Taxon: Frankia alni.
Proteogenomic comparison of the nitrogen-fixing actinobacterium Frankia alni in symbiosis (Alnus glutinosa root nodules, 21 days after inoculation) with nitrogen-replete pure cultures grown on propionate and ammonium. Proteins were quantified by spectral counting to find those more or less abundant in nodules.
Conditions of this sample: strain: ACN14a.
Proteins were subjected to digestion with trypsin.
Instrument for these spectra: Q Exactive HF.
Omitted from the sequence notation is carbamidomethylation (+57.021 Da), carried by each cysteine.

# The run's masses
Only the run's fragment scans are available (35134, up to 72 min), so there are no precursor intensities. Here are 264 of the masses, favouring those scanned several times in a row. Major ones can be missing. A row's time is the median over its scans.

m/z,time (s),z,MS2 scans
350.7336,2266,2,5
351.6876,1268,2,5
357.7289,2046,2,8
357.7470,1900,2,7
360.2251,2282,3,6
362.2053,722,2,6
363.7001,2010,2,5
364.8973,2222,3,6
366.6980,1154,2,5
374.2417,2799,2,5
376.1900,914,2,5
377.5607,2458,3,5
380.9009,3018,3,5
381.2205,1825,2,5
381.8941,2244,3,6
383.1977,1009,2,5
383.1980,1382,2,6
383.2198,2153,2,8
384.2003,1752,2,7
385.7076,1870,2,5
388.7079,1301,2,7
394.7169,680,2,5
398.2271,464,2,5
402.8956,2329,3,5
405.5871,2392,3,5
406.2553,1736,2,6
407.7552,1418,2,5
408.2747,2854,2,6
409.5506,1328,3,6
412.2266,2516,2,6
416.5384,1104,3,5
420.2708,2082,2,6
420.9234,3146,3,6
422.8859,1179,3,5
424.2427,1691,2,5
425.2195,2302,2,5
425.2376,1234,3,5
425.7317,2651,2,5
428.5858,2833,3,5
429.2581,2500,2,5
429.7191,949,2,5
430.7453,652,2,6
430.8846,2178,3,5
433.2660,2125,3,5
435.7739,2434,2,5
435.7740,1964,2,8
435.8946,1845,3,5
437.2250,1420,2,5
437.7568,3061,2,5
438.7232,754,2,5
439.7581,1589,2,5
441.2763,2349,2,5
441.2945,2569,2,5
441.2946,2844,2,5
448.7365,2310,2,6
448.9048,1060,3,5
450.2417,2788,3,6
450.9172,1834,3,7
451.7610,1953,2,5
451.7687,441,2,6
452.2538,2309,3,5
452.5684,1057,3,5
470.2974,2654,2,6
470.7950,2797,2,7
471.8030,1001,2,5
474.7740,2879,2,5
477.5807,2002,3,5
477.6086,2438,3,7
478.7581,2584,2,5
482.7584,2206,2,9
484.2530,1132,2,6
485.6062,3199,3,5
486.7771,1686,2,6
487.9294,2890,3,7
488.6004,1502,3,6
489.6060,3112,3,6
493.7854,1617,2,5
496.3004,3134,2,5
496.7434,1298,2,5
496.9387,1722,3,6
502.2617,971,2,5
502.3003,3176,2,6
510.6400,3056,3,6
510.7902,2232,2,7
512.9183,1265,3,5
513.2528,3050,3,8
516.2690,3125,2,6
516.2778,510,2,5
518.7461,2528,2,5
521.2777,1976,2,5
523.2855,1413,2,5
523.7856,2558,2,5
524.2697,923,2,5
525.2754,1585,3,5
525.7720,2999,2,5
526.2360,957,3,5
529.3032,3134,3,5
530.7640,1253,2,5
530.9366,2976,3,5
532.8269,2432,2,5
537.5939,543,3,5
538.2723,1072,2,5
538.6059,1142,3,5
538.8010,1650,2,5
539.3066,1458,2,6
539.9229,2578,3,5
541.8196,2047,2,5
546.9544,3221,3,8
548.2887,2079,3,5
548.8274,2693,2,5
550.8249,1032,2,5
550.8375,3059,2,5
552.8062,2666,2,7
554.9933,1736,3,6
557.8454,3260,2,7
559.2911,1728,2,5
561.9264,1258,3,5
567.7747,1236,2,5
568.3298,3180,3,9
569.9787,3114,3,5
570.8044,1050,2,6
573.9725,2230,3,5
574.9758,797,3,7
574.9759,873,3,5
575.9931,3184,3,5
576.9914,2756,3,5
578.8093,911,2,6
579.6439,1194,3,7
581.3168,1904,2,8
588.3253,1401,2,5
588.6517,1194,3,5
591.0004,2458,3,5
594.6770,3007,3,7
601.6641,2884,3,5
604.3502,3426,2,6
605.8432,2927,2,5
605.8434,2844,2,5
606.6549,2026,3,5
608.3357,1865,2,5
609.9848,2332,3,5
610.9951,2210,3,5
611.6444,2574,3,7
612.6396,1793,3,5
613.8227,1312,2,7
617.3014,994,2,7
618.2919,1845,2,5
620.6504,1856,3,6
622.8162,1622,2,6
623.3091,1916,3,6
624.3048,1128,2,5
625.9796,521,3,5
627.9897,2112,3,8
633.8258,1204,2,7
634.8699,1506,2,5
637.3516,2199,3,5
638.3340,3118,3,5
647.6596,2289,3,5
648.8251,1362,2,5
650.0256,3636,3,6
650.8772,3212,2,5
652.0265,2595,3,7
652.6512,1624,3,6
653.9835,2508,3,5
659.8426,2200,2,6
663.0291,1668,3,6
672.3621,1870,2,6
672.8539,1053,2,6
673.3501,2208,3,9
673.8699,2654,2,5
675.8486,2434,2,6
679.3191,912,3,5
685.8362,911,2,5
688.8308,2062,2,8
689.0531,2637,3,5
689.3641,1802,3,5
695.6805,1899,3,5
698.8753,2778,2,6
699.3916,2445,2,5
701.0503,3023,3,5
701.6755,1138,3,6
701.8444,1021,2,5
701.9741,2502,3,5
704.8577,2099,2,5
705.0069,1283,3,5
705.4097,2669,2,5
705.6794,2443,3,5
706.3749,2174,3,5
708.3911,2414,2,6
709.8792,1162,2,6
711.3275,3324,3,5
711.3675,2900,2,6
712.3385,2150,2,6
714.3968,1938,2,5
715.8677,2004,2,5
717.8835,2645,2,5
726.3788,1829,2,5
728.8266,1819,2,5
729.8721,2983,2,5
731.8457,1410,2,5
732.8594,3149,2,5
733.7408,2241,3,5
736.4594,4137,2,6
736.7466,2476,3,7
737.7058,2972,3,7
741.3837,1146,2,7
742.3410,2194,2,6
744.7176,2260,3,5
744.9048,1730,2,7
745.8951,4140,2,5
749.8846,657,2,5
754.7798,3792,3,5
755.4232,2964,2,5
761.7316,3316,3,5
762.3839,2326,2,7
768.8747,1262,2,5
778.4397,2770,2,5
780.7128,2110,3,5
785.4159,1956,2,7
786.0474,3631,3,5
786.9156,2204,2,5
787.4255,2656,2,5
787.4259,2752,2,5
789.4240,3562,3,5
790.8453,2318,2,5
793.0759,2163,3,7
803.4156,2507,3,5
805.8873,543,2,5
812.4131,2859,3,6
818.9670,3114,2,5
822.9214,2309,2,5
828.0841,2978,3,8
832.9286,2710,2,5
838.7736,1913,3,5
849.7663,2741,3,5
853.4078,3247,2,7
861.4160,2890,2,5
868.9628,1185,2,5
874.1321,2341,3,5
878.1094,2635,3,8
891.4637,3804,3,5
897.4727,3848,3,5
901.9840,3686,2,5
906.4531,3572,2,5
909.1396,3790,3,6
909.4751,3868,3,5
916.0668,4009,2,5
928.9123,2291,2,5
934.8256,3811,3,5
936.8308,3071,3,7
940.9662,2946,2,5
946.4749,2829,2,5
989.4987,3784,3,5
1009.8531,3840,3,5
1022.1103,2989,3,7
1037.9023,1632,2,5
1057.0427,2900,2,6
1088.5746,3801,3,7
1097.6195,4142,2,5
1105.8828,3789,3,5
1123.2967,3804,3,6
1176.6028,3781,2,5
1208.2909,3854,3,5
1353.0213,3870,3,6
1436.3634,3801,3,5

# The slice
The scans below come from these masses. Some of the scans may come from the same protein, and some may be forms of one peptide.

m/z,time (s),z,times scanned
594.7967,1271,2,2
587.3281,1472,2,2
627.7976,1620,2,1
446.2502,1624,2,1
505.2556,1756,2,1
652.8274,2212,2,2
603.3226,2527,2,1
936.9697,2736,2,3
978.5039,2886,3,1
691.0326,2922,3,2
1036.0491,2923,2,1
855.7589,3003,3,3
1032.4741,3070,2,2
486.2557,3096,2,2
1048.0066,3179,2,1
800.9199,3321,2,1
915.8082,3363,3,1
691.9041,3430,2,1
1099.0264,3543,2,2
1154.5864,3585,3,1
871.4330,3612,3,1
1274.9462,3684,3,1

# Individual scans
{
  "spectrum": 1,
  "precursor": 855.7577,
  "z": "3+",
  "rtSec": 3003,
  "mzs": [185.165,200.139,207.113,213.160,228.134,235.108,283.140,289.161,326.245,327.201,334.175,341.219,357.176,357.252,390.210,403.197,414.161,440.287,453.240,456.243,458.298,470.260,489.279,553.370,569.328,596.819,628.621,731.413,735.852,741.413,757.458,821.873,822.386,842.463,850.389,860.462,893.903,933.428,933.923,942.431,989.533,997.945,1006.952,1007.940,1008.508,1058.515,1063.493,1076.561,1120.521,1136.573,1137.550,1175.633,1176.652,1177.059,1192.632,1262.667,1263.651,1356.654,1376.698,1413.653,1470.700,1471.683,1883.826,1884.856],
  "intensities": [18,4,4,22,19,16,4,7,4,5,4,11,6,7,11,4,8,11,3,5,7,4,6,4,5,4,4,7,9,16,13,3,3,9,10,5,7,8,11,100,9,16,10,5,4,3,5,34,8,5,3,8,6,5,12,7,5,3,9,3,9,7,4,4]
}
Call: VIINLEPSGGDGGGYEFENKVTGGR
Estimated confidence: almost certain
Alternatives: -
Source protein: Elongation factor G (fusA, Q0RRS4)
Peak assignments: [(185.17, "a2"), (200.14, "int(IN-CO)"), (213.16, "b2"), (228.13, "int(IN)"), (289.16, "y3"), (326.25, "b3"), (341.22, "int(IIN)"), (357.18, "int(NLE)"), (390.21, "y4"), (414.16, "int(PSGGD)"), (440.29, "b4"), (470.26, "int(INLE)"), (489.28, "y5"), (553.37, "b5"), (731.41, "y7"), (735.85, "y14++"), (821.87, "y16++"), (850.39, "y17++"), (860.46, "y8"), (893.90, "y18++"), (933.43, "y19-H2O++"), (933.92, "y19-NH3++"), (942.43, "y19++"), (997.95, "y20-H2O++"), (1006.95, "y20++"), (1063.49, "y21++"), (1120.52, "y22++"), (1136.57, "y10"), (1177.06, "y23++"), (1356.65, "y12"), (1470.70, "y14")]

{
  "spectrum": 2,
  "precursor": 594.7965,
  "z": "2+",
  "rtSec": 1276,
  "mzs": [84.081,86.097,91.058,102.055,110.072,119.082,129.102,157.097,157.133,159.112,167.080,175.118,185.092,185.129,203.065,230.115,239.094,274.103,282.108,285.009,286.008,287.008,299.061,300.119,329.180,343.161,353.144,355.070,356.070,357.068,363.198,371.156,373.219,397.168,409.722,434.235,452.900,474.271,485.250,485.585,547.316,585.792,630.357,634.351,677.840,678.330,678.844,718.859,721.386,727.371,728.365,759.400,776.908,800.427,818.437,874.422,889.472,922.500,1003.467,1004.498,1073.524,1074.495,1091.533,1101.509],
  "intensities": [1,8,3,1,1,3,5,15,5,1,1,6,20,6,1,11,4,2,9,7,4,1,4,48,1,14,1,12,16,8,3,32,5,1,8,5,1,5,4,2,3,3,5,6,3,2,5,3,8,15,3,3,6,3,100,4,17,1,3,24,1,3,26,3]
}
Call: PSDAPSSLASTR
Estimated confidence: almost certain
Alternatives: -
Source protein: Elongation factor G (fusA, Q0RRS4)
Peak assignments: [(86.10, "Imm-L/I"), (157.10, "a2"), (157.13, "int(LA-CO)"), (167.08, "b2-H2O"), (175.12, "y1"), (185.09, "b2"), (185.13, "int(LA)"), (203.07, "int(SD)"), (274.10, "int(SDA)"), (282.11, "b3-H2O"), (300.12, "b3"), (343.16, "a4"), (353.14, "b4-H2O"), (363.20, "y3"), (371.16, "b4"), (409.72, "y8++"), (434.24, "y4"), (547.32, "y5"), (585.79, "precursor-H2O++"), (634.35, "y6"), (721.39, "y7"), (800.43, "y8-H2O"), (818.44, "y8"), (889.47, "y9"), (1004.50, "y10"), (1073.52, "y11-H2O"), (1091.53, "y11")]

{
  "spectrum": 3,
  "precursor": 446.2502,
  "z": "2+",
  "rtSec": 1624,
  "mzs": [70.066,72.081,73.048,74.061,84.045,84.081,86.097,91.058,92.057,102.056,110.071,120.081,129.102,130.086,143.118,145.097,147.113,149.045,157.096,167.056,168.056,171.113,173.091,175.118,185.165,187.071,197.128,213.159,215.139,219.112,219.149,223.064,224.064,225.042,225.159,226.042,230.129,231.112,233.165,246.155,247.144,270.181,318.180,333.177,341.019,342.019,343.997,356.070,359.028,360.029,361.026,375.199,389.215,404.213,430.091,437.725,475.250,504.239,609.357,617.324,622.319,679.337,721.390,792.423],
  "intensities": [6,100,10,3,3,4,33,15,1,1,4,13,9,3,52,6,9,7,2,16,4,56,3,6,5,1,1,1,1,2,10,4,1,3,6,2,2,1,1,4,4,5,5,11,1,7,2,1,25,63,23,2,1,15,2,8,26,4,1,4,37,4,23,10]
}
Call: VAVFAAGEK
Estimated confidence: almost certain
Alternatives: -
Source protein: Large ribosomal subunit protein uL1 (rplA, Q0RRT5)
Peak assignments: [(72.08, "Imm-V"), (84.05, "Imm-E-H2O"), (84.08, "Imm-K-NH3"), (102.06, "Imm-E"), (120.08, "Imm-F"), (129.10, "y1-H2O"), (130.09, "y1-NH3"), (143.12, "a2"), (147.11, "y1"), (171.11, "b2"), (187.07, "int(GE)"), (219.11, "int(FA)"), (219.15, "int(VF-CO)"), (247.14, "int(VF)"), (270.18, "b3"), (318.18, "int(AVF)"), (333.18, "y3"), (389.22, "int(AVFA)"), (404.21, "y4"), (475.25, "y5"), (622.32, "y6"), (721.39, "y7"), (792.42, "y8")]

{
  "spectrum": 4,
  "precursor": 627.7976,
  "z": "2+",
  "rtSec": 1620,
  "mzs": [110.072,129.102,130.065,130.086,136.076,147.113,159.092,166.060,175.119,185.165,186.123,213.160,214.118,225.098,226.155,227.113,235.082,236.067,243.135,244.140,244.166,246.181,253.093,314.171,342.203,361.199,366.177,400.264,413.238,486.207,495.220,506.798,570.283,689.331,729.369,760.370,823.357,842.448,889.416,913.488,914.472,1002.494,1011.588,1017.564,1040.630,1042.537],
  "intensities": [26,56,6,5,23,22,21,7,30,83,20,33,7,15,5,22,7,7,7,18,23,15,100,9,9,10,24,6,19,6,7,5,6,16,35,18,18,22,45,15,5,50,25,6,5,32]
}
Call: DHLEAAQEWR
Estimated confidence: almost certain
Alternatives: -
Source protein: Elongation factor G (fusA, Q0RRS4)
Peak assignments: [(110.07, "Imm-H"), (159.09, "Imm-W"), (175.12, "y1"), (225.10, "a2"), (235.08, "b2-H2O"), (253.09, "b2"), (314.17, "int(LEA)"), (361.20, "y2"), (366.18, "b3"), (495.22, "b4"), (570.28, "y9++"), (689.33, "y5"), (760.37, "y6"), (889.42, "y7"), (1002.49, "y8")]

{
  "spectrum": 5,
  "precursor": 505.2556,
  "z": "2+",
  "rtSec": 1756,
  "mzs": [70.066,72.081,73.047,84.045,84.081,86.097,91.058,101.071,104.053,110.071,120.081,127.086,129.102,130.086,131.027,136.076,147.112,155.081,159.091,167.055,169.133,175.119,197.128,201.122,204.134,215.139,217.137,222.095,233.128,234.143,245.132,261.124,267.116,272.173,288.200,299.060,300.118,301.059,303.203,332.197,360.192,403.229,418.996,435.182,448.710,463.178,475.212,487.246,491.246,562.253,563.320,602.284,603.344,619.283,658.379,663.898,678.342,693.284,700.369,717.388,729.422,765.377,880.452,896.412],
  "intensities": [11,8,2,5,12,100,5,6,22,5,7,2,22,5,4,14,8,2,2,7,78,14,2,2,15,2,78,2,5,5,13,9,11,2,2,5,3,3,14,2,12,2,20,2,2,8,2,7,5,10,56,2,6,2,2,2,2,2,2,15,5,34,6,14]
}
Call: IMSDPYVGK
Estimated confidence: almost certain
Alternatives: -
Source protein: Elongation factor G (fusA, Q0RRS4)
Peak assignments: [(70.07, "Imm-P"), (72.08, "Imm-V"), (84.08, "Imm-K-NH3"), (86.10, "Imm-L/I"), (104.05, "Imm-M"), (129.10, "y1-H2O"), (130.09, "y1-NH3"), (136.08, "Imm-Y"), (147.11, "y1"), (204.13, "y2"), (217.14, "a2"), (233.13, "int(PY-CO)"), (245.13, "b2"), (261.12, "int(PY)"), (300.12, "int(SDP)"), (303.20, "y3"), (360.19, "int(PYV)"), (448.71, "y8++"), (463.18, "int(SDPY)"), (563.32, "y5"), (678.34, "y6"), (765.38, "y7"), (896.41, "y8")]

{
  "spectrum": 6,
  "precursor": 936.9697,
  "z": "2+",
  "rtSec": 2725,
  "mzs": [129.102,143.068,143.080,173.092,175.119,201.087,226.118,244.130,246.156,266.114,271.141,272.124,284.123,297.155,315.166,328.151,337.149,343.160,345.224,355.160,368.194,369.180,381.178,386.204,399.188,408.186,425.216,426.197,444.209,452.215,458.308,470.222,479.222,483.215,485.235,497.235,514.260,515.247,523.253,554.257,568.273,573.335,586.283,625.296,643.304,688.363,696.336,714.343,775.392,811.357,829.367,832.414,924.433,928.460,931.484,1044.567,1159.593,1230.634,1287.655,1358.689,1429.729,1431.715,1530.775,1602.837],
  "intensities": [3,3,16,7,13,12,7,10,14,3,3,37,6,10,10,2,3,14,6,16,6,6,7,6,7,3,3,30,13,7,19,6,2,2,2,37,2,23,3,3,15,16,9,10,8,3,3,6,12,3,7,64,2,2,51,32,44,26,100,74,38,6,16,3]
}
Call: AAEATAAGADIVGSDDLVAR
Estimated confidence: almost certain
Alternatives: -
Source protein: Large ribosomal subunit protein uL1 (rplA, Q0RRT5)
Peak assignments: [(143.08, "b2"), (173.09, "int(AT)"), (175.12, "y1"), (201.09, "int(AE)"), (244.13, "a3"), (246.16, "y2"), (271.14, "int(AAGA)"), (272.12, "b3"), (315.17, "a4"), (343.16, "b4"), (345.22, "y3"), (426.20, "b5-H2O"), (444.21, "b5"), (458.31, "y4"), (497.24, "b6-H2O"), (515.25, "b6"), (568.27, "b7-H2O"), (573.34, "y5"), (586.28, "b7"), (625.30, "b8-H2O"), (643.30, "b8"), (688.36, "y6"), (696.34, "b9-H2O"), (714.34, "b9"), (775.39, "y7"), (811.36, "b10-H2O"), (829.37, "b10"), (832.41, "y8"), (924.43, "b11-H2O"), (928.46, "precursor-NH3++"), (931.48, "y9"), (1044.57, "y10"), (1159.59, "y11"), (1230.63, "y12"), (1287.66, "y13"), (1358.69, "y14"), (1429.73, "y15"), (1530.78, "y16")]

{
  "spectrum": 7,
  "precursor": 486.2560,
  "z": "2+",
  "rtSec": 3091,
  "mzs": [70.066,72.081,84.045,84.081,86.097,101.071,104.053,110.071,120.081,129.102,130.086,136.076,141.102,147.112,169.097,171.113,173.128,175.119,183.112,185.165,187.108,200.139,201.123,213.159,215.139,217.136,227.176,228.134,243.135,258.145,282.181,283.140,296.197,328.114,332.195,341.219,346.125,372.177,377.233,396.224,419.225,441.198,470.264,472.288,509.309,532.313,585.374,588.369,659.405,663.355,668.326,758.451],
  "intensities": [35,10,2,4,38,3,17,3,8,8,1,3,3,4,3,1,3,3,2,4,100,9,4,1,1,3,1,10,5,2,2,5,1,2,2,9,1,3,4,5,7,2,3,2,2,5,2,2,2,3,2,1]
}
Call: NLLEESVPA
Estimated confidence: highly likely
Alternatives: -
Source protein: Large ribosomal subunit protein uL1 (rplA, Q0RRT5)
Peak assignments: [(70.07, "Imm-P"), (72.08, "Imm-V"), (84.05, "Imm-E-H2O"), (86.10, "Imm-L/I"), (169.10, "y2-H2O"), (187.11, "y2"), (200.14, "a2"), (215.14, "int(LE-CO)"), (227.18, "int(LL)"), (228.13, "b2"), (243.14, "int(LE)"), (328.11, "int(EES-H2O)"), (341.22, "b3"), (346.13, "int(EES)"), (372.18, "int(LEE)"), (470.26, "b4"), (668.33, "b6-H2O")]

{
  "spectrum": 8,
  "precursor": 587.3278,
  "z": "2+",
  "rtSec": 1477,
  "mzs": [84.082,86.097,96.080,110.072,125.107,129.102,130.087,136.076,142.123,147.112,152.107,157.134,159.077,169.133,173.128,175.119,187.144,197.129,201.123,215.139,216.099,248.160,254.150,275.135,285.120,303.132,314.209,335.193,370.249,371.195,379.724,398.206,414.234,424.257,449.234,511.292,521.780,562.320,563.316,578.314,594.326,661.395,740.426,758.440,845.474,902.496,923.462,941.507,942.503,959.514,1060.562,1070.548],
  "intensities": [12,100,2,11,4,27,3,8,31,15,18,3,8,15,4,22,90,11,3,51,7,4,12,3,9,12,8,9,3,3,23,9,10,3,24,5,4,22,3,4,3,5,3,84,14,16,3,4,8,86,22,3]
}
Call: LTGGSPVLNSTK
Estimated confidence: almost certain
Alternatives: -
Source protein: Elongation factor G (fusA, Q0RRS4)
Peak assignments: [(84.08, "Imm-K-NH3"), (86.10, "Imm-L/I"), (129.10, "y1-H2O"), (130.09, "y1-NH3"), (147.11, "y1"), (159.08, "int(TG)"), (187.14, "a2"), (197.13, "b2-H2O"), (215.14, "b2"), (216.10, "int(TGG)"), (248.16, "y2"), (254.15, "b3-H2O"), (285.12, "int(NST-H2O)"), (303.13, "int(NST)"), (335.19, "y3"), (379.72, "y7++"), (398.21, "b5-H2O"), (414.23, "y8-H2O++"), (424.26, "int(PVLN)"), (449.23, "y4"), (521.78, "y11-H2O++"), (562.32, "y5"), (594.33, "b7-H2O"), (661.40, "y6"), (740.43, "y7-H2O"), (758.44, "y7"), (845.47, "y8"), (902.50, "y9"), (941.51, "y10-H2O"), (959.51, "y10"), (1060.56, "y11")]

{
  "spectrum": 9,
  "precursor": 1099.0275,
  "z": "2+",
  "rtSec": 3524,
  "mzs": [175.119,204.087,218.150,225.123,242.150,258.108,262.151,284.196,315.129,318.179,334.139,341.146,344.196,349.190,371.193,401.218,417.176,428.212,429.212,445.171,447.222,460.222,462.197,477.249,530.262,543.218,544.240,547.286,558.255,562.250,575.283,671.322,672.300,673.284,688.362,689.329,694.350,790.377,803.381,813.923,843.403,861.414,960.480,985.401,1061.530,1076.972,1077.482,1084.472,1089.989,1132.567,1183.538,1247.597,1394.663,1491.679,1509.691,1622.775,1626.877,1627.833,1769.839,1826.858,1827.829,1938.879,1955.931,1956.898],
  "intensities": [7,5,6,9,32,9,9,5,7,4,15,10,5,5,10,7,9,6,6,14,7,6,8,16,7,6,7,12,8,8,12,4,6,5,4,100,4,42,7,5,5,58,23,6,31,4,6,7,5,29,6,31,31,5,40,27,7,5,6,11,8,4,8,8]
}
Call: IQEGFLDFDATVATPDQMAK
Estimated confidence: almost certain
Alternatives: -
Source protein: Large ribosomal subunit protein uL1 (rplA, Q0RRT5)
Peak assignments: [(218.15, "y2"), (225.12, "b2-NH3"), (242.15, "b2"), (258.11, "int(QE)"), (315.13, "int(QEG)"), (318.18, "int(GFL)"), (334.14, "int(EGF)"), (341.15, "int(PDQ)"), (349.19, "y3"), (371.19, "b3"), (428.21, "b4"), (447.22, "int(EGFL)"), (460.22, "y4-NH3"), (462.20, "int(QEGF)"), (477.25, "y4"), (547.29, "a5"), (558.26, "b5-NH3"), (575.28, "b5"), (671.32, "y6-H2O"), (672.30, "y6-NH3"), (688.36, "b6"), (689.33, "y6"), (790.38, "y7"), (843.40, "y8-H2O"), (861.41, "y8"), (960.48, "y9"), (1061.53, "y10"), (1132.57, "y11"), (1247.60, "y12"), (1394.66, "y13"), (1509.69, "y14"), (1622.78, "y15"), (1769.84, "y16"), (1826.86, "y17"), (1938.88, "y18-NH3")]

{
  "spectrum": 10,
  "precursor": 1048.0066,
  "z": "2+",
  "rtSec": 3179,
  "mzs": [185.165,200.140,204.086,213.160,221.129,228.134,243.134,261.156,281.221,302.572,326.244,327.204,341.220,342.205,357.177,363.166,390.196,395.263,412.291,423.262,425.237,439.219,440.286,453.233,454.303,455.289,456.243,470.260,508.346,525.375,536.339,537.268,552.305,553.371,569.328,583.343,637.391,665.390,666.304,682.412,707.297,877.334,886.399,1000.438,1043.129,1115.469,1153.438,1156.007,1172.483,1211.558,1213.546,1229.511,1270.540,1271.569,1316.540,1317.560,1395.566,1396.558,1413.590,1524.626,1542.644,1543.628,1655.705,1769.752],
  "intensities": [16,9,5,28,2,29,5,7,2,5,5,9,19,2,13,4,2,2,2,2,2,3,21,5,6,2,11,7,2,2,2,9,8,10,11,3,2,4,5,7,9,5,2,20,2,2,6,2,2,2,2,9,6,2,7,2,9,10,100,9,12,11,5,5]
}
Compared with scan 1, this peptide measures about 470.25 Da lighter. Recurring here: that scan's b2, b3, b4 and b5. Moved by the same mass, divided by the ion's charge: that scan's y7 to 261.16 (y2 here), y10 to 666.30 (y5 here), y12 to 886.40 (y7 here), y14 to 1000.44 (y9 here), y19++ to 707.30 (y14++ here).
Call: VIINLEPSGGDGGGYEFENK
Estimated confidence: almost certain
Alternatives: -
Source protein: Elongation factor G (fusA, Q0RRS4)
Peak assignments: [(185.17, "a2"), (200.14, "int(IN-CO)"), (213.16, "b2"), (228.13, "int(IN)"), (243.13, "int(LE)"), (261.16, "y2"), (326.24, "b3"), (341.22, "int(IIN)"), (357.18, "int(NLE)"), (390.20, "y3"), (412.29, "a4"), (423.26, "b4-NH3"), (440.29, "b4"), (454.30, "int(IINL)"), (470.26, "int(INLE)"), (525.38, "a5"), (536.34, "b5-NH3"), (537.27, "y4"), (553.37, "b5"), (665.39, "b6-NH3"), (666.30, "y5"), (682.41, "b6"), (707.30, "y14++"), (886.40, "y7"), (1000.44, "y9"), (1115.47, "y10"), (1172.48, "y11"), (1229.51, "y12"), (1316.54, "y13"), (1395.57, "y14-H2O"), (1396.56, "y14-NH3"), (1413.59, "y14"), (1524.63, "y15-H2O"), (1542.64, "y15"), (1655.71, "y16"), (1769.75, "y17")]

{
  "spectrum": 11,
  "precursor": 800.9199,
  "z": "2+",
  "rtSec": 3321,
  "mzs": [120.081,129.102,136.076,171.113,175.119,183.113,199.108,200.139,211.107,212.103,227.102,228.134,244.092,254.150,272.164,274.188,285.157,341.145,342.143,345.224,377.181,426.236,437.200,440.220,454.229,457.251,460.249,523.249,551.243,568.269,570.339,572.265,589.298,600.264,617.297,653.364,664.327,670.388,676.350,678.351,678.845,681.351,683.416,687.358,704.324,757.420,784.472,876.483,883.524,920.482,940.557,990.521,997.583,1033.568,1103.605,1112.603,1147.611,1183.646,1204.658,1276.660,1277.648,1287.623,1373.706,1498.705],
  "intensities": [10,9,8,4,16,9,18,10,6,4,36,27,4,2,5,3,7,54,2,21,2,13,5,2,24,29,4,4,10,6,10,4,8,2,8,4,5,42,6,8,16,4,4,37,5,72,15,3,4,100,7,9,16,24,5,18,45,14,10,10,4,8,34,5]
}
Call: INPENLYSPLDAVR
Estimated confidence: almost certain
Alternatives: -
Source protein: Large ribosomal subunit protein uL1 (rplA, Q0RRT5)
Peak assignments: [(136.08, "Imm-Y"), (171.11, "int(AV)"), (175.12, "y1"), (199.11, "int(PE-CO)"), (200.14, "a2"), (211.11, "b2-NH3"), (212.10, "int(NP)"), (227.10, "int(PE)"), (228.13, "b2"), (244.09, "int(EN)"), (274.19, "y2"), (341.15, "int(NPE)"), (345.22, "y3"), (426.24, "a4"), (437.20, "b4-NH3"), (454.23, "b4"), (460.25, "y4"), (551.24, "b5-NH3"), (568.27, "b5"), (617.30, "int(PENLY)"), (653.36, "y6-NH3"), (664.33, "b6-NH3"), (670.39, "y6"), (678.35, "y12-H2O++"), (678.85, "y12-NH3++"), (681.35, "b6"), (687.36, "y12++"), (704.32, "int(PENLYS)"), (757.42, "y7"), (920.48, "y8"), (1033.57, "y9"), (1147.61, "y10"), (1276.66, "y11"), (1373.71, "y12")]

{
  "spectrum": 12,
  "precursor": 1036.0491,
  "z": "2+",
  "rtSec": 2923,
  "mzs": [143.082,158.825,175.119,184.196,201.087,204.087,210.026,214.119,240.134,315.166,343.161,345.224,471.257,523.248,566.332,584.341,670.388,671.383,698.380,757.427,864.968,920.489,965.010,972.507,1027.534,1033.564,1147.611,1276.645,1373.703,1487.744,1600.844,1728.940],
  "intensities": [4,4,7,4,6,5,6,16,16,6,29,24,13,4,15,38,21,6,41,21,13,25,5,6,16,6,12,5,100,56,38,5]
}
Relative to scan 11, the neutral mass is about 470.26 Da heavier. The peaks in common include scan 11's y3, y6, y7, y8, y9, y10, y11 and y12. Shifted by that mass: that scan's b2 to 698.38 (b7 here).
Call: AAAEKINPENLYSPLDAVR
Estimated confidence: almost certain
Alternatives: -
Source protein: Large ribosomal subunit protein uL1 (rplA, Q0RRT5)
Peak assignments: [(143.08, "b2"), (175.12, "y1"), (201.09, "int(AE)"), (214.12, "b3"), (315.17, "a4"), (343.16, "b4"), (345.22, "y3"), (471.26, "b5"), (566.33, "b6-H2O"), (584.34, "b6"), (670.39, "y6"), (698.38, "b7"), (757.43, "y7"), (864.97, "y15++"), (920.49, "y8"), (965.01, "y17++"), (1027.53, "precursor-NH3++"), (1033.56, "y9"), (1147.61, "y10"), (1276.65, "y11"), (1373.70, "y12"), (1487.74, "y13"), (1600.84, "y14"), (1728.94, "y15")]

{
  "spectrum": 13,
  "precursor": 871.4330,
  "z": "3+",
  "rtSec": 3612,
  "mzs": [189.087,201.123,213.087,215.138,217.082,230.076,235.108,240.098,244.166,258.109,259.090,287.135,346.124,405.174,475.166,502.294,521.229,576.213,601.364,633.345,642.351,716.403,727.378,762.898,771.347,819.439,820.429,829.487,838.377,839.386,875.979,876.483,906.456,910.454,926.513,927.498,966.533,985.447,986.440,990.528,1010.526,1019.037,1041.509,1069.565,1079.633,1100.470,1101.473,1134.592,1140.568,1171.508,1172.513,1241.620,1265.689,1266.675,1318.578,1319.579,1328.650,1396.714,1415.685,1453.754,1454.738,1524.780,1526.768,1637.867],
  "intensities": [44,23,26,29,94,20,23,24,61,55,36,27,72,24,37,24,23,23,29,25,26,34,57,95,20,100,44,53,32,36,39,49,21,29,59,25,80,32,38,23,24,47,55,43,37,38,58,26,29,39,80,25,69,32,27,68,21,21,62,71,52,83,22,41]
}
Call: TDEETGQTIIAGMGELHLDVLVDR
Estimated confidence: almost certain
Alternatives: -
Source protein: Elongation factor G (fusA, Q0RRS4)
Peak assignments: [(189.09, "a2"), (215.14, "int(TI)"), (217.08, "b2"), (287.14, "int(TGQ)"), (346.12, "b3"), (475.17, "b4"), (502.29, "y4"), (576.21, "b5"), (601.36, "y5"), (633.35, "y11++"), (716.40, "y6"), (727.38, "y13++"), (762.90, "y14++"), (819.44, "y15++"), (829.49, "y7"), (875.98, "y16++"), (876.48, "y16++ M+1"), (926.51, "y17++"), (966.53, "y8"), (990.53, "y18++"), (1010.53, "y19-NH3++"), (1019.04, "y19++"), (1069.57, "y20++"), (1079.63, "y9"), (1265.69, "y11"), (1396.71, "y12"), (1453.75, "y13"), (1524.78, "y14"), (1637.87, "y15")]

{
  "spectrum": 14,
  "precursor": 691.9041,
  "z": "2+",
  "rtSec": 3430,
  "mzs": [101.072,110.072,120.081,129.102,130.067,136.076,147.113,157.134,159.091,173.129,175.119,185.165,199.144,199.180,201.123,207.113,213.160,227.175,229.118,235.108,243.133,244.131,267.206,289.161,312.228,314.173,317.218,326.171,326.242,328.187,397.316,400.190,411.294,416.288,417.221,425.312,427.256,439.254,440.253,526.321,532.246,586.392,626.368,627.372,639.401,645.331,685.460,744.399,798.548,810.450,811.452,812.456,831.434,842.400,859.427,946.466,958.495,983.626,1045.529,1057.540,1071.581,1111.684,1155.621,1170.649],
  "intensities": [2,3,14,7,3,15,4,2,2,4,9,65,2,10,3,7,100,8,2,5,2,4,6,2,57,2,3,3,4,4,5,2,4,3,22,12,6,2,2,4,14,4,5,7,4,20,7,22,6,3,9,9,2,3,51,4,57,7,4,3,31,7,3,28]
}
Call: DGVGAGQIVAVVGLK
Estimated confidence: highly likely
Alternatives: -
Source protein: Elongation factor G (fusA, Q0RRS4)
Peak assignments: [(101.07, "Imm-Q"), (129.10, "y1-H2O"), (147.11, "y1"), (244.13, "a3"), (317.22, "y3"), (416.29, "y4"), (586.39, "y6"), (685.46, "y7"), (798.55, "y8"), (983.63, "y10"), (1111.68, "y12")]

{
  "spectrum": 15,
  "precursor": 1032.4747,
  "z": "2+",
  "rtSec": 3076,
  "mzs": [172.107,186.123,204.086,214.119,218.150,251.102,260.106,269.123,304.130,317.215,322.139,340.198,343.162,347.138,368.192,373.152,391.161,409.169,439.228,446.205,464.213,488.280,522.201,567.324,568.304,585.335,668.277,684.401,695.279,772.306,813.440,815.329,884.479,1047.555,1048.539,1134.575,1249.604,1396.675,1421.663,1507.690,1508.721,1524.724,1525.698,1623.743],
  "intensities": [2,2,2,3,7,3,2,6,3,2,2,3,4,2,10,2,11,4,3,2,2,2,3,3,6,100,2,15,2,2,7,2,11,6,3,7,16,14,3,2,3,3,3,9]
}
Call: ASYSMQFDSYAEVPGNVAK
Estimated confidence: almost certain
Alternatives: -
Source protein: Elongation factor G (fusA, Q0RRS4)
Peak assignments: [(186.12, "int(NV-CO)"), (214.12, "int(NV)"), (218.15, "y2"), (251.10, "int(SY)"), (260.11, "int(MQ)"), (269.12, "int(PGN)"), (304.13, "b3-H2O"), (317.22, "y3"), (322.14, "b3"), (347.14, "int(SMQ)"), (368.19, "int(VPGN)"), (391.16, "b4-H2O"), (409.17, "b4"), (439.23, "int(PGNVA)"), (488.28, "y5"), (522.20, "b5-H2O"), (568.30, "y6-NH3"), (585.34, "y6"), (668.28, "b6"), (684.40, "y7"), (813.44, "y8"), (815.33, "b7"), (884.48, "y9"), (1047.56, "y10"), (1134.58, "y11"), (1249.60, "y12"), (1396.68, "y13"), (1507.69, "y14-NH3"), (1524.72, "y14")]

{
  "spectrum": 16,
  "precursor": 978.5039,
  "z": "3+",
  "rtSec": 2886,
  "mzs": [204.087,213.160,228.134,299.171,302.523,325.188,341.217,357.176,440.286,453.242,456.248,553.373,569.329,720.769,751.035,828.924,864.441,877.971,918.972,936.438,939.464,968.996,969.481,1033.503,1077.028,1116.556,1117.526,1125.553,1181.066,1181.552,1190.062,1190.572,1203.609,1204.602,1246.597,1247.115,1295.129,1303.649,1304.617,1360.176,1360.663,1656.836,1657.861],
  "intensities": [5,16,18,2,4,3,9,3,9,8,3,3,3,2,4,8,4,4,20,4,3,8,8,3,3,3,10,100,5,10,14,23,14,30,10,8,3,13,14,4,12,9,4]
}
Call: VIINLEPSGGDGGGYEFENKVTGGRIPR with an M+2 precursor
Estimated confidence: highly likely
Alternatives: -
Source protein: Elongation factor G (fusA, Q0RRS4)
Peak assignments: [(213.16, "b2"), (228.13, "int(IN)"), (341.22, "int(IIN)"), (357.18, "int(NLE)"), (440.29, "b4"), (553.37, "b5"), (918.97, "y17++"), (1033.50, "y20++"), (1077.03, "y21++"), (1116.56, "y22-H2O++"), (1125.55, "y22++"), (1181.07, "y23-H2O++"), (1181.55, "y23-NH3++"), (1190.06, "y23++"), (1190.57, "y23++ M+1"), (1246.60, "y24++"), (1295.13, "y25-NH3++"), (1303.65, "y25++"), (1360.18, "y26++")]

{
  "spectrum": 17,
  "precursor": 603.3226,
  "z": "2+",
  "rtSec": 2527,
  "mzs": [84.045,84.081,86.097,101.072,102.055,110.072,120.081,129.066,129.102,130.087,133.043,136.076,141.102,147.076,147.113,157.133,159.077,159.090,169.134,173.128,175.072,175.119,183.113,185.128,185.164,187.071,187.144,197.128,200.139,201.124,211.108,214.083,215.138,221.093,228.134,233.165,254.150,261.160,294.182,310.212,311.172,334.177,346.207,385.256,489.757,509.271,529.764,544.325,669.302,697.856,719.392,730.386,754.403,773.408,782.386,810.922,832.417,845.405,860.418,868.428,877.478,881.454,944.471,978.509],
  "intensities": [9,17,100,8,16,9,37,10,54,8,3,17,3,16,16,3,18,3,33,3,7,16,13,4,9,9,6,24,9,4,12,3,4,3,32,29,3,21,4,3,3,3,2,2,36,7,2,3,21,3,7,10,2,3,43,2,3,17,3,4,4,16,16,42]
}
Call: INPVLCGSAFK
Estimated confidence: almost certain
Alternatives: -
Source protein: Elongation factor G (fusA, Q0RRS4)
Peak assignments: [(84.08, "Imm-K-NH3"), (86.10, "Imm-L/I"), (120.08, "Imm-F"), (129.10, "y1-H2O"), (130.09, "y1-NH3"), (133.04, "Imm-C(cam)"), (147.11, "y1"), (159.08, "int(SA)"), (169.13, "int(PV-CO)"), (197.13, "int(PV)"), (200.14, "a2"), (211.11, "b2-NH3"), (228.13, "b2"), (294.18, "y2"), (310.21, "int(PVL)"), (311.17, "int(NPV)"), (489.76, "y9++"), (509.27, "y5"), (669.30, "y6"), (782.39, "y7"), (881.45, "y8"), (978.51, "y9")]

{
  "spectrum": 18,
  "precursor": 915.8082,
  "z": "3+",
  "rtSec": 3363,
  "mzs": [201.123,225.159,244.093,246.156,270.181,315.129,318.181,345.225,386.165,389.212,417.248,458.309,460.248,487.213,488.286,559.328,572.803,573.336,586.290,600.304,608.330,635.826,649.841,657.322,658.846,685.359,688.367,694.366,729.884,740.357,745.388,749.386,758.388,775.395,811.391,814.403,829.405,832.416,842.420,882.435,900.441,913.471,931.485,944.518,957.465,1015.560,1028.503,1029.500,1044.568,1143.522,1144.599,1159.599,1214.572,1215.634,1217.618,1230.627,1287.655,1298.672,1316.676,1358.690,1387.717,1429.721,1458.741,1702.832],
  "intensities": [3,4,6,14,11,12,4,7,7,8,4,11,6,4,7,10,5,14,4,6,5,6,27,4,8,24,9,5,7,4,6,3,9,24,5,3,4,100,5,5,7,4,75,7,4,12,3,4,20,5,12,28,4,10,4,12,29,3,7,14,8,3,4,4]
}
Compared with scan 6, this peptide measures about 872.48 Da heavier. Shared peaks include scan 6's y8, y9, y10, y11, y12, y13, y14 and y15. Shifted by that mass: scan 6's b2 to 1015.56 (b11 here), b3 to 1144.60 (b12 here), b4 to 1215.63 (b13 here), b5 to 1316.68 (b14 here), b6 to 1387.72 (b15 here).
Call: VAVFAAGEKAAEATAAGADIVGSDDLVAR
Estimated confidence: almost certain
Alternatives: -
Source protein: Large ribosomal subunit protein uL1 (rplA, Q0RRT5)
Peak assignments: [(244.09, "int(GAD)"), (246.16, "y2"), (270.18, "b3"), (315.13, "int(AGAD)"), (318.18, "int(AVF)"), (345.23, "y3"), (417.25, "b4"), (458.31, "y4"), (488.29, "b5"), (559.33, "b6"), (572.80, "b12++"), (573.34, "y5"), (608.33, "b13++"), (635.83, "y13-NH3++"), (649.84, "b14-H2O++"), (658.85, "b14++"), (685.36, "b15-H2O++"), (688.37, "y6"), (694.37, "b15++"), (729.88, "b16++"), (745.39, "b8"), (749.39, "b17-H2O++"), (758.39, "b17++"), (775.40, "y7"), (814.40, "y8-H2O"), (832.42, "y8"), (842.42, "b19-H2O++"), (913.47, "y9-H2O"), (931.49, "y9"), (944.52, "b10"), (1015.56, "b11"), (1044.57, "y10"), (1144.60, "b12"), (1159.60, "y11"), (1215.63, "b13"), (1230.63, "y12"), (1287.66, "y13"), (1298.67, "b14-H2O"), (1316.68, "b14"), (1358.69, "y14"), (1387.72, "b15"), (1429.72, "y15"), (1458.74, "b16")]

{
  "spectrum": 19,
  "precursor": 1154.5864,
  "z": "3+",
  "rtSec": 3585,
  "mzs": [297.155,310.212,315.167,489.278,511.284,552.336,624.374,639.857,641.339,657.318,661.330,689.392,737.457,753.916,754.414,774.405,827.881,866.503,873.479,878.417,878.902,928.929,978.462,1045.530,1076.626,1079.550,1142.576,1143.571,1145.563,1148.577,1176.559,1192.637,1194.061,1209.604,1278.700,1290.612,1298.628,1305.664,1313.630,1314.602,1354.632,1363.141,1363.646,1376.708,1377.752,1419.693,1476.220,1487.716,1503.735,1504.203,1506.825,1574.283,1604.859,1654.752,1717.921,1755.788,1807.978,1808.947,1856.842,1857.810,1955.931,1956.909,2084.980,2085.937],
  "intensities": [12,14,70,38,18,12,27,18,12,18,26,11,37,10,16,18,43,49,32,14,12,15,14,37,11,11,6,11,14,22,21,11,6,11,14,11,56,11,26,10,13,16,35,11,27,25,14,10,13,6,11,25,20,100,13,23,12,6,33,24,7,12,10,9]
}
Call: KADPVLLEPLMAVEVTTPEDHMGDVIGDLNSR
Estimated confidence: almost certain
Alternatives: -
Source protein: Elongation factor G (fusA, Q0RRS4)
Peak assignments: [(297.16, "b3-H2O"), (310.21, "int(PVL)"), (315.17, "b3"), (489.28, "y4"), (511.28, "b5"), (552.34, "int(PVLLE)"), (624.37, "b6"), (639.86, "b12++"), (657.32, "y12++"), (661.33, "y6"), (689.39, "b13++"), (737.46, "b7"), (753.92, "b14++"), (754.41, "b14++ M+1"), (774.41, "y7"), (827.88, "y15++"), (866.50, "b8"), (873.48, "y8"), (878.42, "y16++"), (928.93, "y17++"), (978.46, "y18++"), (1045.53, "y10"), (1076.63, "b10"), (1143.57, "b21++"), (1148.58, "precursor-H2O+++"), (1176.56, "y11"), (1278.70, "b12"), (1298.63, "y24++"), (1313.63, "y12"), (1354.63, "y25-NH3++"), (1363.14, "y25++"), (1363.65, "y25++ M+1"), (1419.69, "y26++"), (1476.22, "y27++"), (1506.83, "b14"), (1574.28, "y29++"), (1654.75, "y15"), (1755.79, "y16"), (1807.98, "b17"), (1856.84, "y17"), (1955.93, "y18"), (2084.98, "y19")]

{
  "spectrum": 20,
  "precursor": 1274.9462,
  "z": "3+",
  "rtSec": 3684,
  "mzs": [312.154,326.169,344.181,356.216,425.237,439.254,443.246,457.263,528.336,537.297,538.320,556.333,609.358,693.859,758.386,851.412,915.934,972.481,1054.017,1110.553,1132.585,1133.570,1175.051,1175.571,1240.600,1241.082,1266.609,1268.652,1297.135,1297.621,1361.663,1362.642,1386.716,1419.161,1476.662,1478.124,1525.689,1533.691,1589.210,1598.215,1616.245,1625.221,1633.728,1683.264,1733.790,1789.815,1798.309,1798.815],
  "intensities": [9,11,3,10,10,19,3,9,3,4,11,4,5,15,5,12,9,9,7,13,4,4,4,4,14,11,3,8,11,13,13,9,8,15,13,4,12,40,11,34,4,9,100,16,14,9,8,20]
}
Call: LLETVAENDDELMELYLEGEEPSEEQLMAGLRR with an M+1 precursor
Estimated confidence: almost certain
Alternatives: -
Source protein: Elongation factor G (fusA, Q0RRS4)
Peak assignments: [(326.17, "int(LET-H2O)"), (344.18, "int(LET)"), (356.22, "b3"), (439.25, "b4-H2O"), (443.25, "int(LETV)"), (457.26, "b4"), (528.34, "a5"), (537.30, "y9++"), (538.32, "b5-H2O"), (556.33, "b5"), (609.36, "b6-H2O"), (693.86, "y12++"), (758.39, "y13++"), (851.41, "y15++"), (915.93, "y16++"), (972.48, "y17++"), (1054.02, "y18++"), (1110.55, "y19++"), (1175.05, "y20++"), (1240.60, "y21++"), (1297.14, "y22++"), (1361.66, "y23++"), (1386.72, "y12"), (1419.16, "y24++"), (1476.66, "y25++"), (1533.69, "y26++"), (1589.21, "y27-H2O++"), (1598.22, "y27++"), (1625.22, "y28-NH3++"), (1633.73, "y28++"), (1683.26, "y29++"), (1733.79, "y30++"), (1789.82, "y31-NH3++"), (1798.31, "y31++"), (1798.82, "y31++ M+1")]

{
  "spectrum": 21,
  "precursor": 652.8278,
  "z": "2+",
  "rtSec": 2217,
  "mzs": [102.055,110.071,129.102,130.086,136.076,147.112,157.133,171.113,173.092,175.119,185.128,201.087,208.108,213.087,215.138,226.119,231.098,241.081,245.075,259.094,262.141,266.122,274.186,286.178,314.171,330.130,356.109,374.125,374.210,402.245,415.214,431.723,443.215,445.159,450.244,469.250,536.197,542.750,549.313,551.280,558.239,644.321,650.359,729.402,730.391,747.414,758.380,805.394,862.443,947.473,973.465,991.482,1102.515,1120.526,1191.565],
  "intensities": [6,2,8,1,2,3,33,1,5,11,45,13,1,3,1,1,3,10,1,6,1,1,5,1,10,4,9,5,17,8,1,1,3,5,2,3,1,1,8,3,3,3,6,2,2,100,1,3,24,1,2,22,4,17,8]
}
Call: LAEEDPTFQVR
Estimated confidence: almost certain
Alternatives: -
Source protein: Elongation factor G (fusA, Q0RRS4)
Peak assignments: [(102.06, "Imm-E"), (157.13, "a2"), (173.09, "int(AE-CO)"), (175.12, "y1"), (185.13, "b2"), (201.09, "int(AE)"), (213.09, "int(DP)"), (231.10, "int(EE-CO)"), (241.08, "int(EE-H2O)"), (245.08, "int(ED)"), (259.09, "int(EE)"), (274.19, "y2"), (286.18, "a3"), (314.17, "b3"), (330.13, "int(AEE)"), (374.21, "y6++"), (402.25, "y3"), (431.72, "y7++"), (443.22, "b4"), (549.31, "y4"), (558.24, "b5"), (650.36, "y5"), (729.40, "y6-H2O"), (730.39, "y6-NH3"), (747.41, "y6"), (862.44, "y7"), (973.47, "y8-H2O"), (991.48, "y8"), (1102.52, "y9-H2O"), (1120.53, "y9"), (1191.57, "y10")]

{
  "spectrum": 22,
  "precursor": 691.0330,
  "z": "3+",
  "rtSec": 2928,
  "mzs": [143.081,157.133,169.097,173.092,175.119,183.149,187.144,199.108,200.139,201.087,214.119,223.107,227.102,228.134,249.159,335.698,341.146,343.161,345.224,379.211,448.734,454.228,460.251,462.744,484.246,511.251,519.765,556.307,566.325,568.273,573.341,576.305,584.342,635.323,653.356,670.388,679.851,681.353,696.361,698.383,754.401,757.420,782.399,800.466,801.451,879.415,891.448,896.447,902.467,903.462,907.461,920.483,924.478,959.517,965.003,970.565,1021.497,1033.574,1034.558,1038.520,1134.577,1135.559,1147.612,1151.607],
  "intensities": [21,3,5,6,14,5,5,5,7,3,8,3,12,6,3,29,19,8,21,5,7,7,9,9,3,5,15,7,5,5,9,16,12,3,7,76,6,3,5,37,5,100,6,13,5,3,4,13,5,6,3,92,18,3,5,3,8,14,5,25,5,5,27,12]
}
The same neutral mass as scan 12, at another charge and at about the same time. Recurring here: that scan's y1, y3, y6, y7, y8, y9, y10 and y17++.
Call: AAAEKINPENLYSPLDAVR
Estimated confidence: almost certain
Alternatives: -
Source protein: Large ribosomal subunit protein uL1 (rplA, Q0RRT5)
Peak assignments: [(143.08, "b2"), (173.09, "int(AE-CO)"), (175.12, "y1"), (199.11, "int(PE-CO)"), (200.14, "int(IN-CO)"), (201.09, "int(AE)"), (214.12, "b3"), (227.10, "int(PE)"), (228.13, "int(IN)"), (335.70, "y6++"), (341.15, "int(NPE)"), (343.16, "b4"), (345.22, "y3"), (379.21, "y7++"), (454.23, "b5-NH3"), (460.25, "y4"), (462.74, "b9++"), (511.25, "b10-NH3++"), (519.77, "b10++"), (556.31, "y5-NH3"), (566.33, "b6-H2O"), (573.34, "y5"), (576.31, "b11++"), (584.34, "b6"), (653.36, "y6-NH3"), (670.39, "y6"), (681.35, "b7-NH3"), (698.38, "b7"), (757.42, "y7"), (902.47, "y8-H2O"), (903.46, "y8-NH3"), (920.48, "y8"), (924.48, "b9"), (965.00, "y17++"), (1021.50, "b10-NH3"), (1033.57, "y9"), (1038.52, "b10"), (1134.58, "b11-NH3"), (1147.61, "y10"), (1151.61, "b11")]

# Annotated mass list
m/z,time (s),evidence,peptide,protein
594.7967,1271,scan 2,PSDAPSSLASTR,fusA
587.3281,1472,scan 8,LTGGSPVLNSTK,fusA
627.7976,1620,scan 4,DHLEAAQEWR,fusA
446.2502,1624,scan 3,VAVFAAGEK,rplA
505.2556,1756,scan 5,IMSDPYVGK,fusA
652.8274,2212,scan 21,LAEEDPTFQVR,fusA
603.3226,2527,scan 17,INPVLCGSAFK,fusA
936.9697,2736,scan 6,AAEATAAGADIVGSDDLVAR,rplA
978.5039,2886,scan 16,VIINLEPSGGDGGGYEFENKVTGGRIPR with an M+2 precursor,fusA
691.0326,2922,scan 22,AAAEKINPENLYSPLDAVR,rplA
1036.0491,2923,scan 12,AAAEKINPENLYSPLDAVR,rplA
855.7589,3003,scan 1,VIINLEPSGGDGGGYEFENKVTGGR,fusA
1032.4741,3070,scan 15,ASYSMQFDSYAEVPGNVAK,fusA
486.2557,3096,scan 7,NLLEESVPA,rplA
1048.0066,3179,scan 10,VIINLEPSGGDGGGYEFENK,fusA
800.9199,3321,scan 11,INPENLYSPLDAVR,rplA
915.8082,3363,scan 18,VAVFAAGEKAAEATAAGADIVGSDDLVAR,rplA
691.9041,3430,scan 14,DGVGAGQIVAVVGLK,fusA
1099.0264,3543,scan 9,IQEGFLDFDATVATPDQMAK,rplA
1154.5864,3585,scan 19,KADPVLLEPLMAVEVTTPEDHMGDVIGDLNSR,fusA
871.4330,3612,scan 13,TDEETGQTIIAGMGELHLDVLVDR,fusA
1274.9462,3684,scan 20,LLETVAENDDELMELYLEGEEPSEEQLMAGLRR with an M+1 precursor,fusA

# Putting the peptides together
- Scans 1, 2, 4, 5, 8, 10, 13, 14, 15, 16, 17, 19, 20 and 21: 14 peptides of Elongation factor G (fusA, Q0RRS4). These scans cover residues 2-13, 205-214, 217-249, 256-266, 319-327, 338-349, 370-384, 433-467, 513-540, 600-631 and 671-689 of its 698 residues.
- Scans 3, 6, 7, 9, 11, 12, 18 and 22: 7 peptides of Large ribosomal subunit protein uL1 (rplA, Q0RRT5). These scans cover residues 9-27, 74-122 and 230-238 of its 238 residues.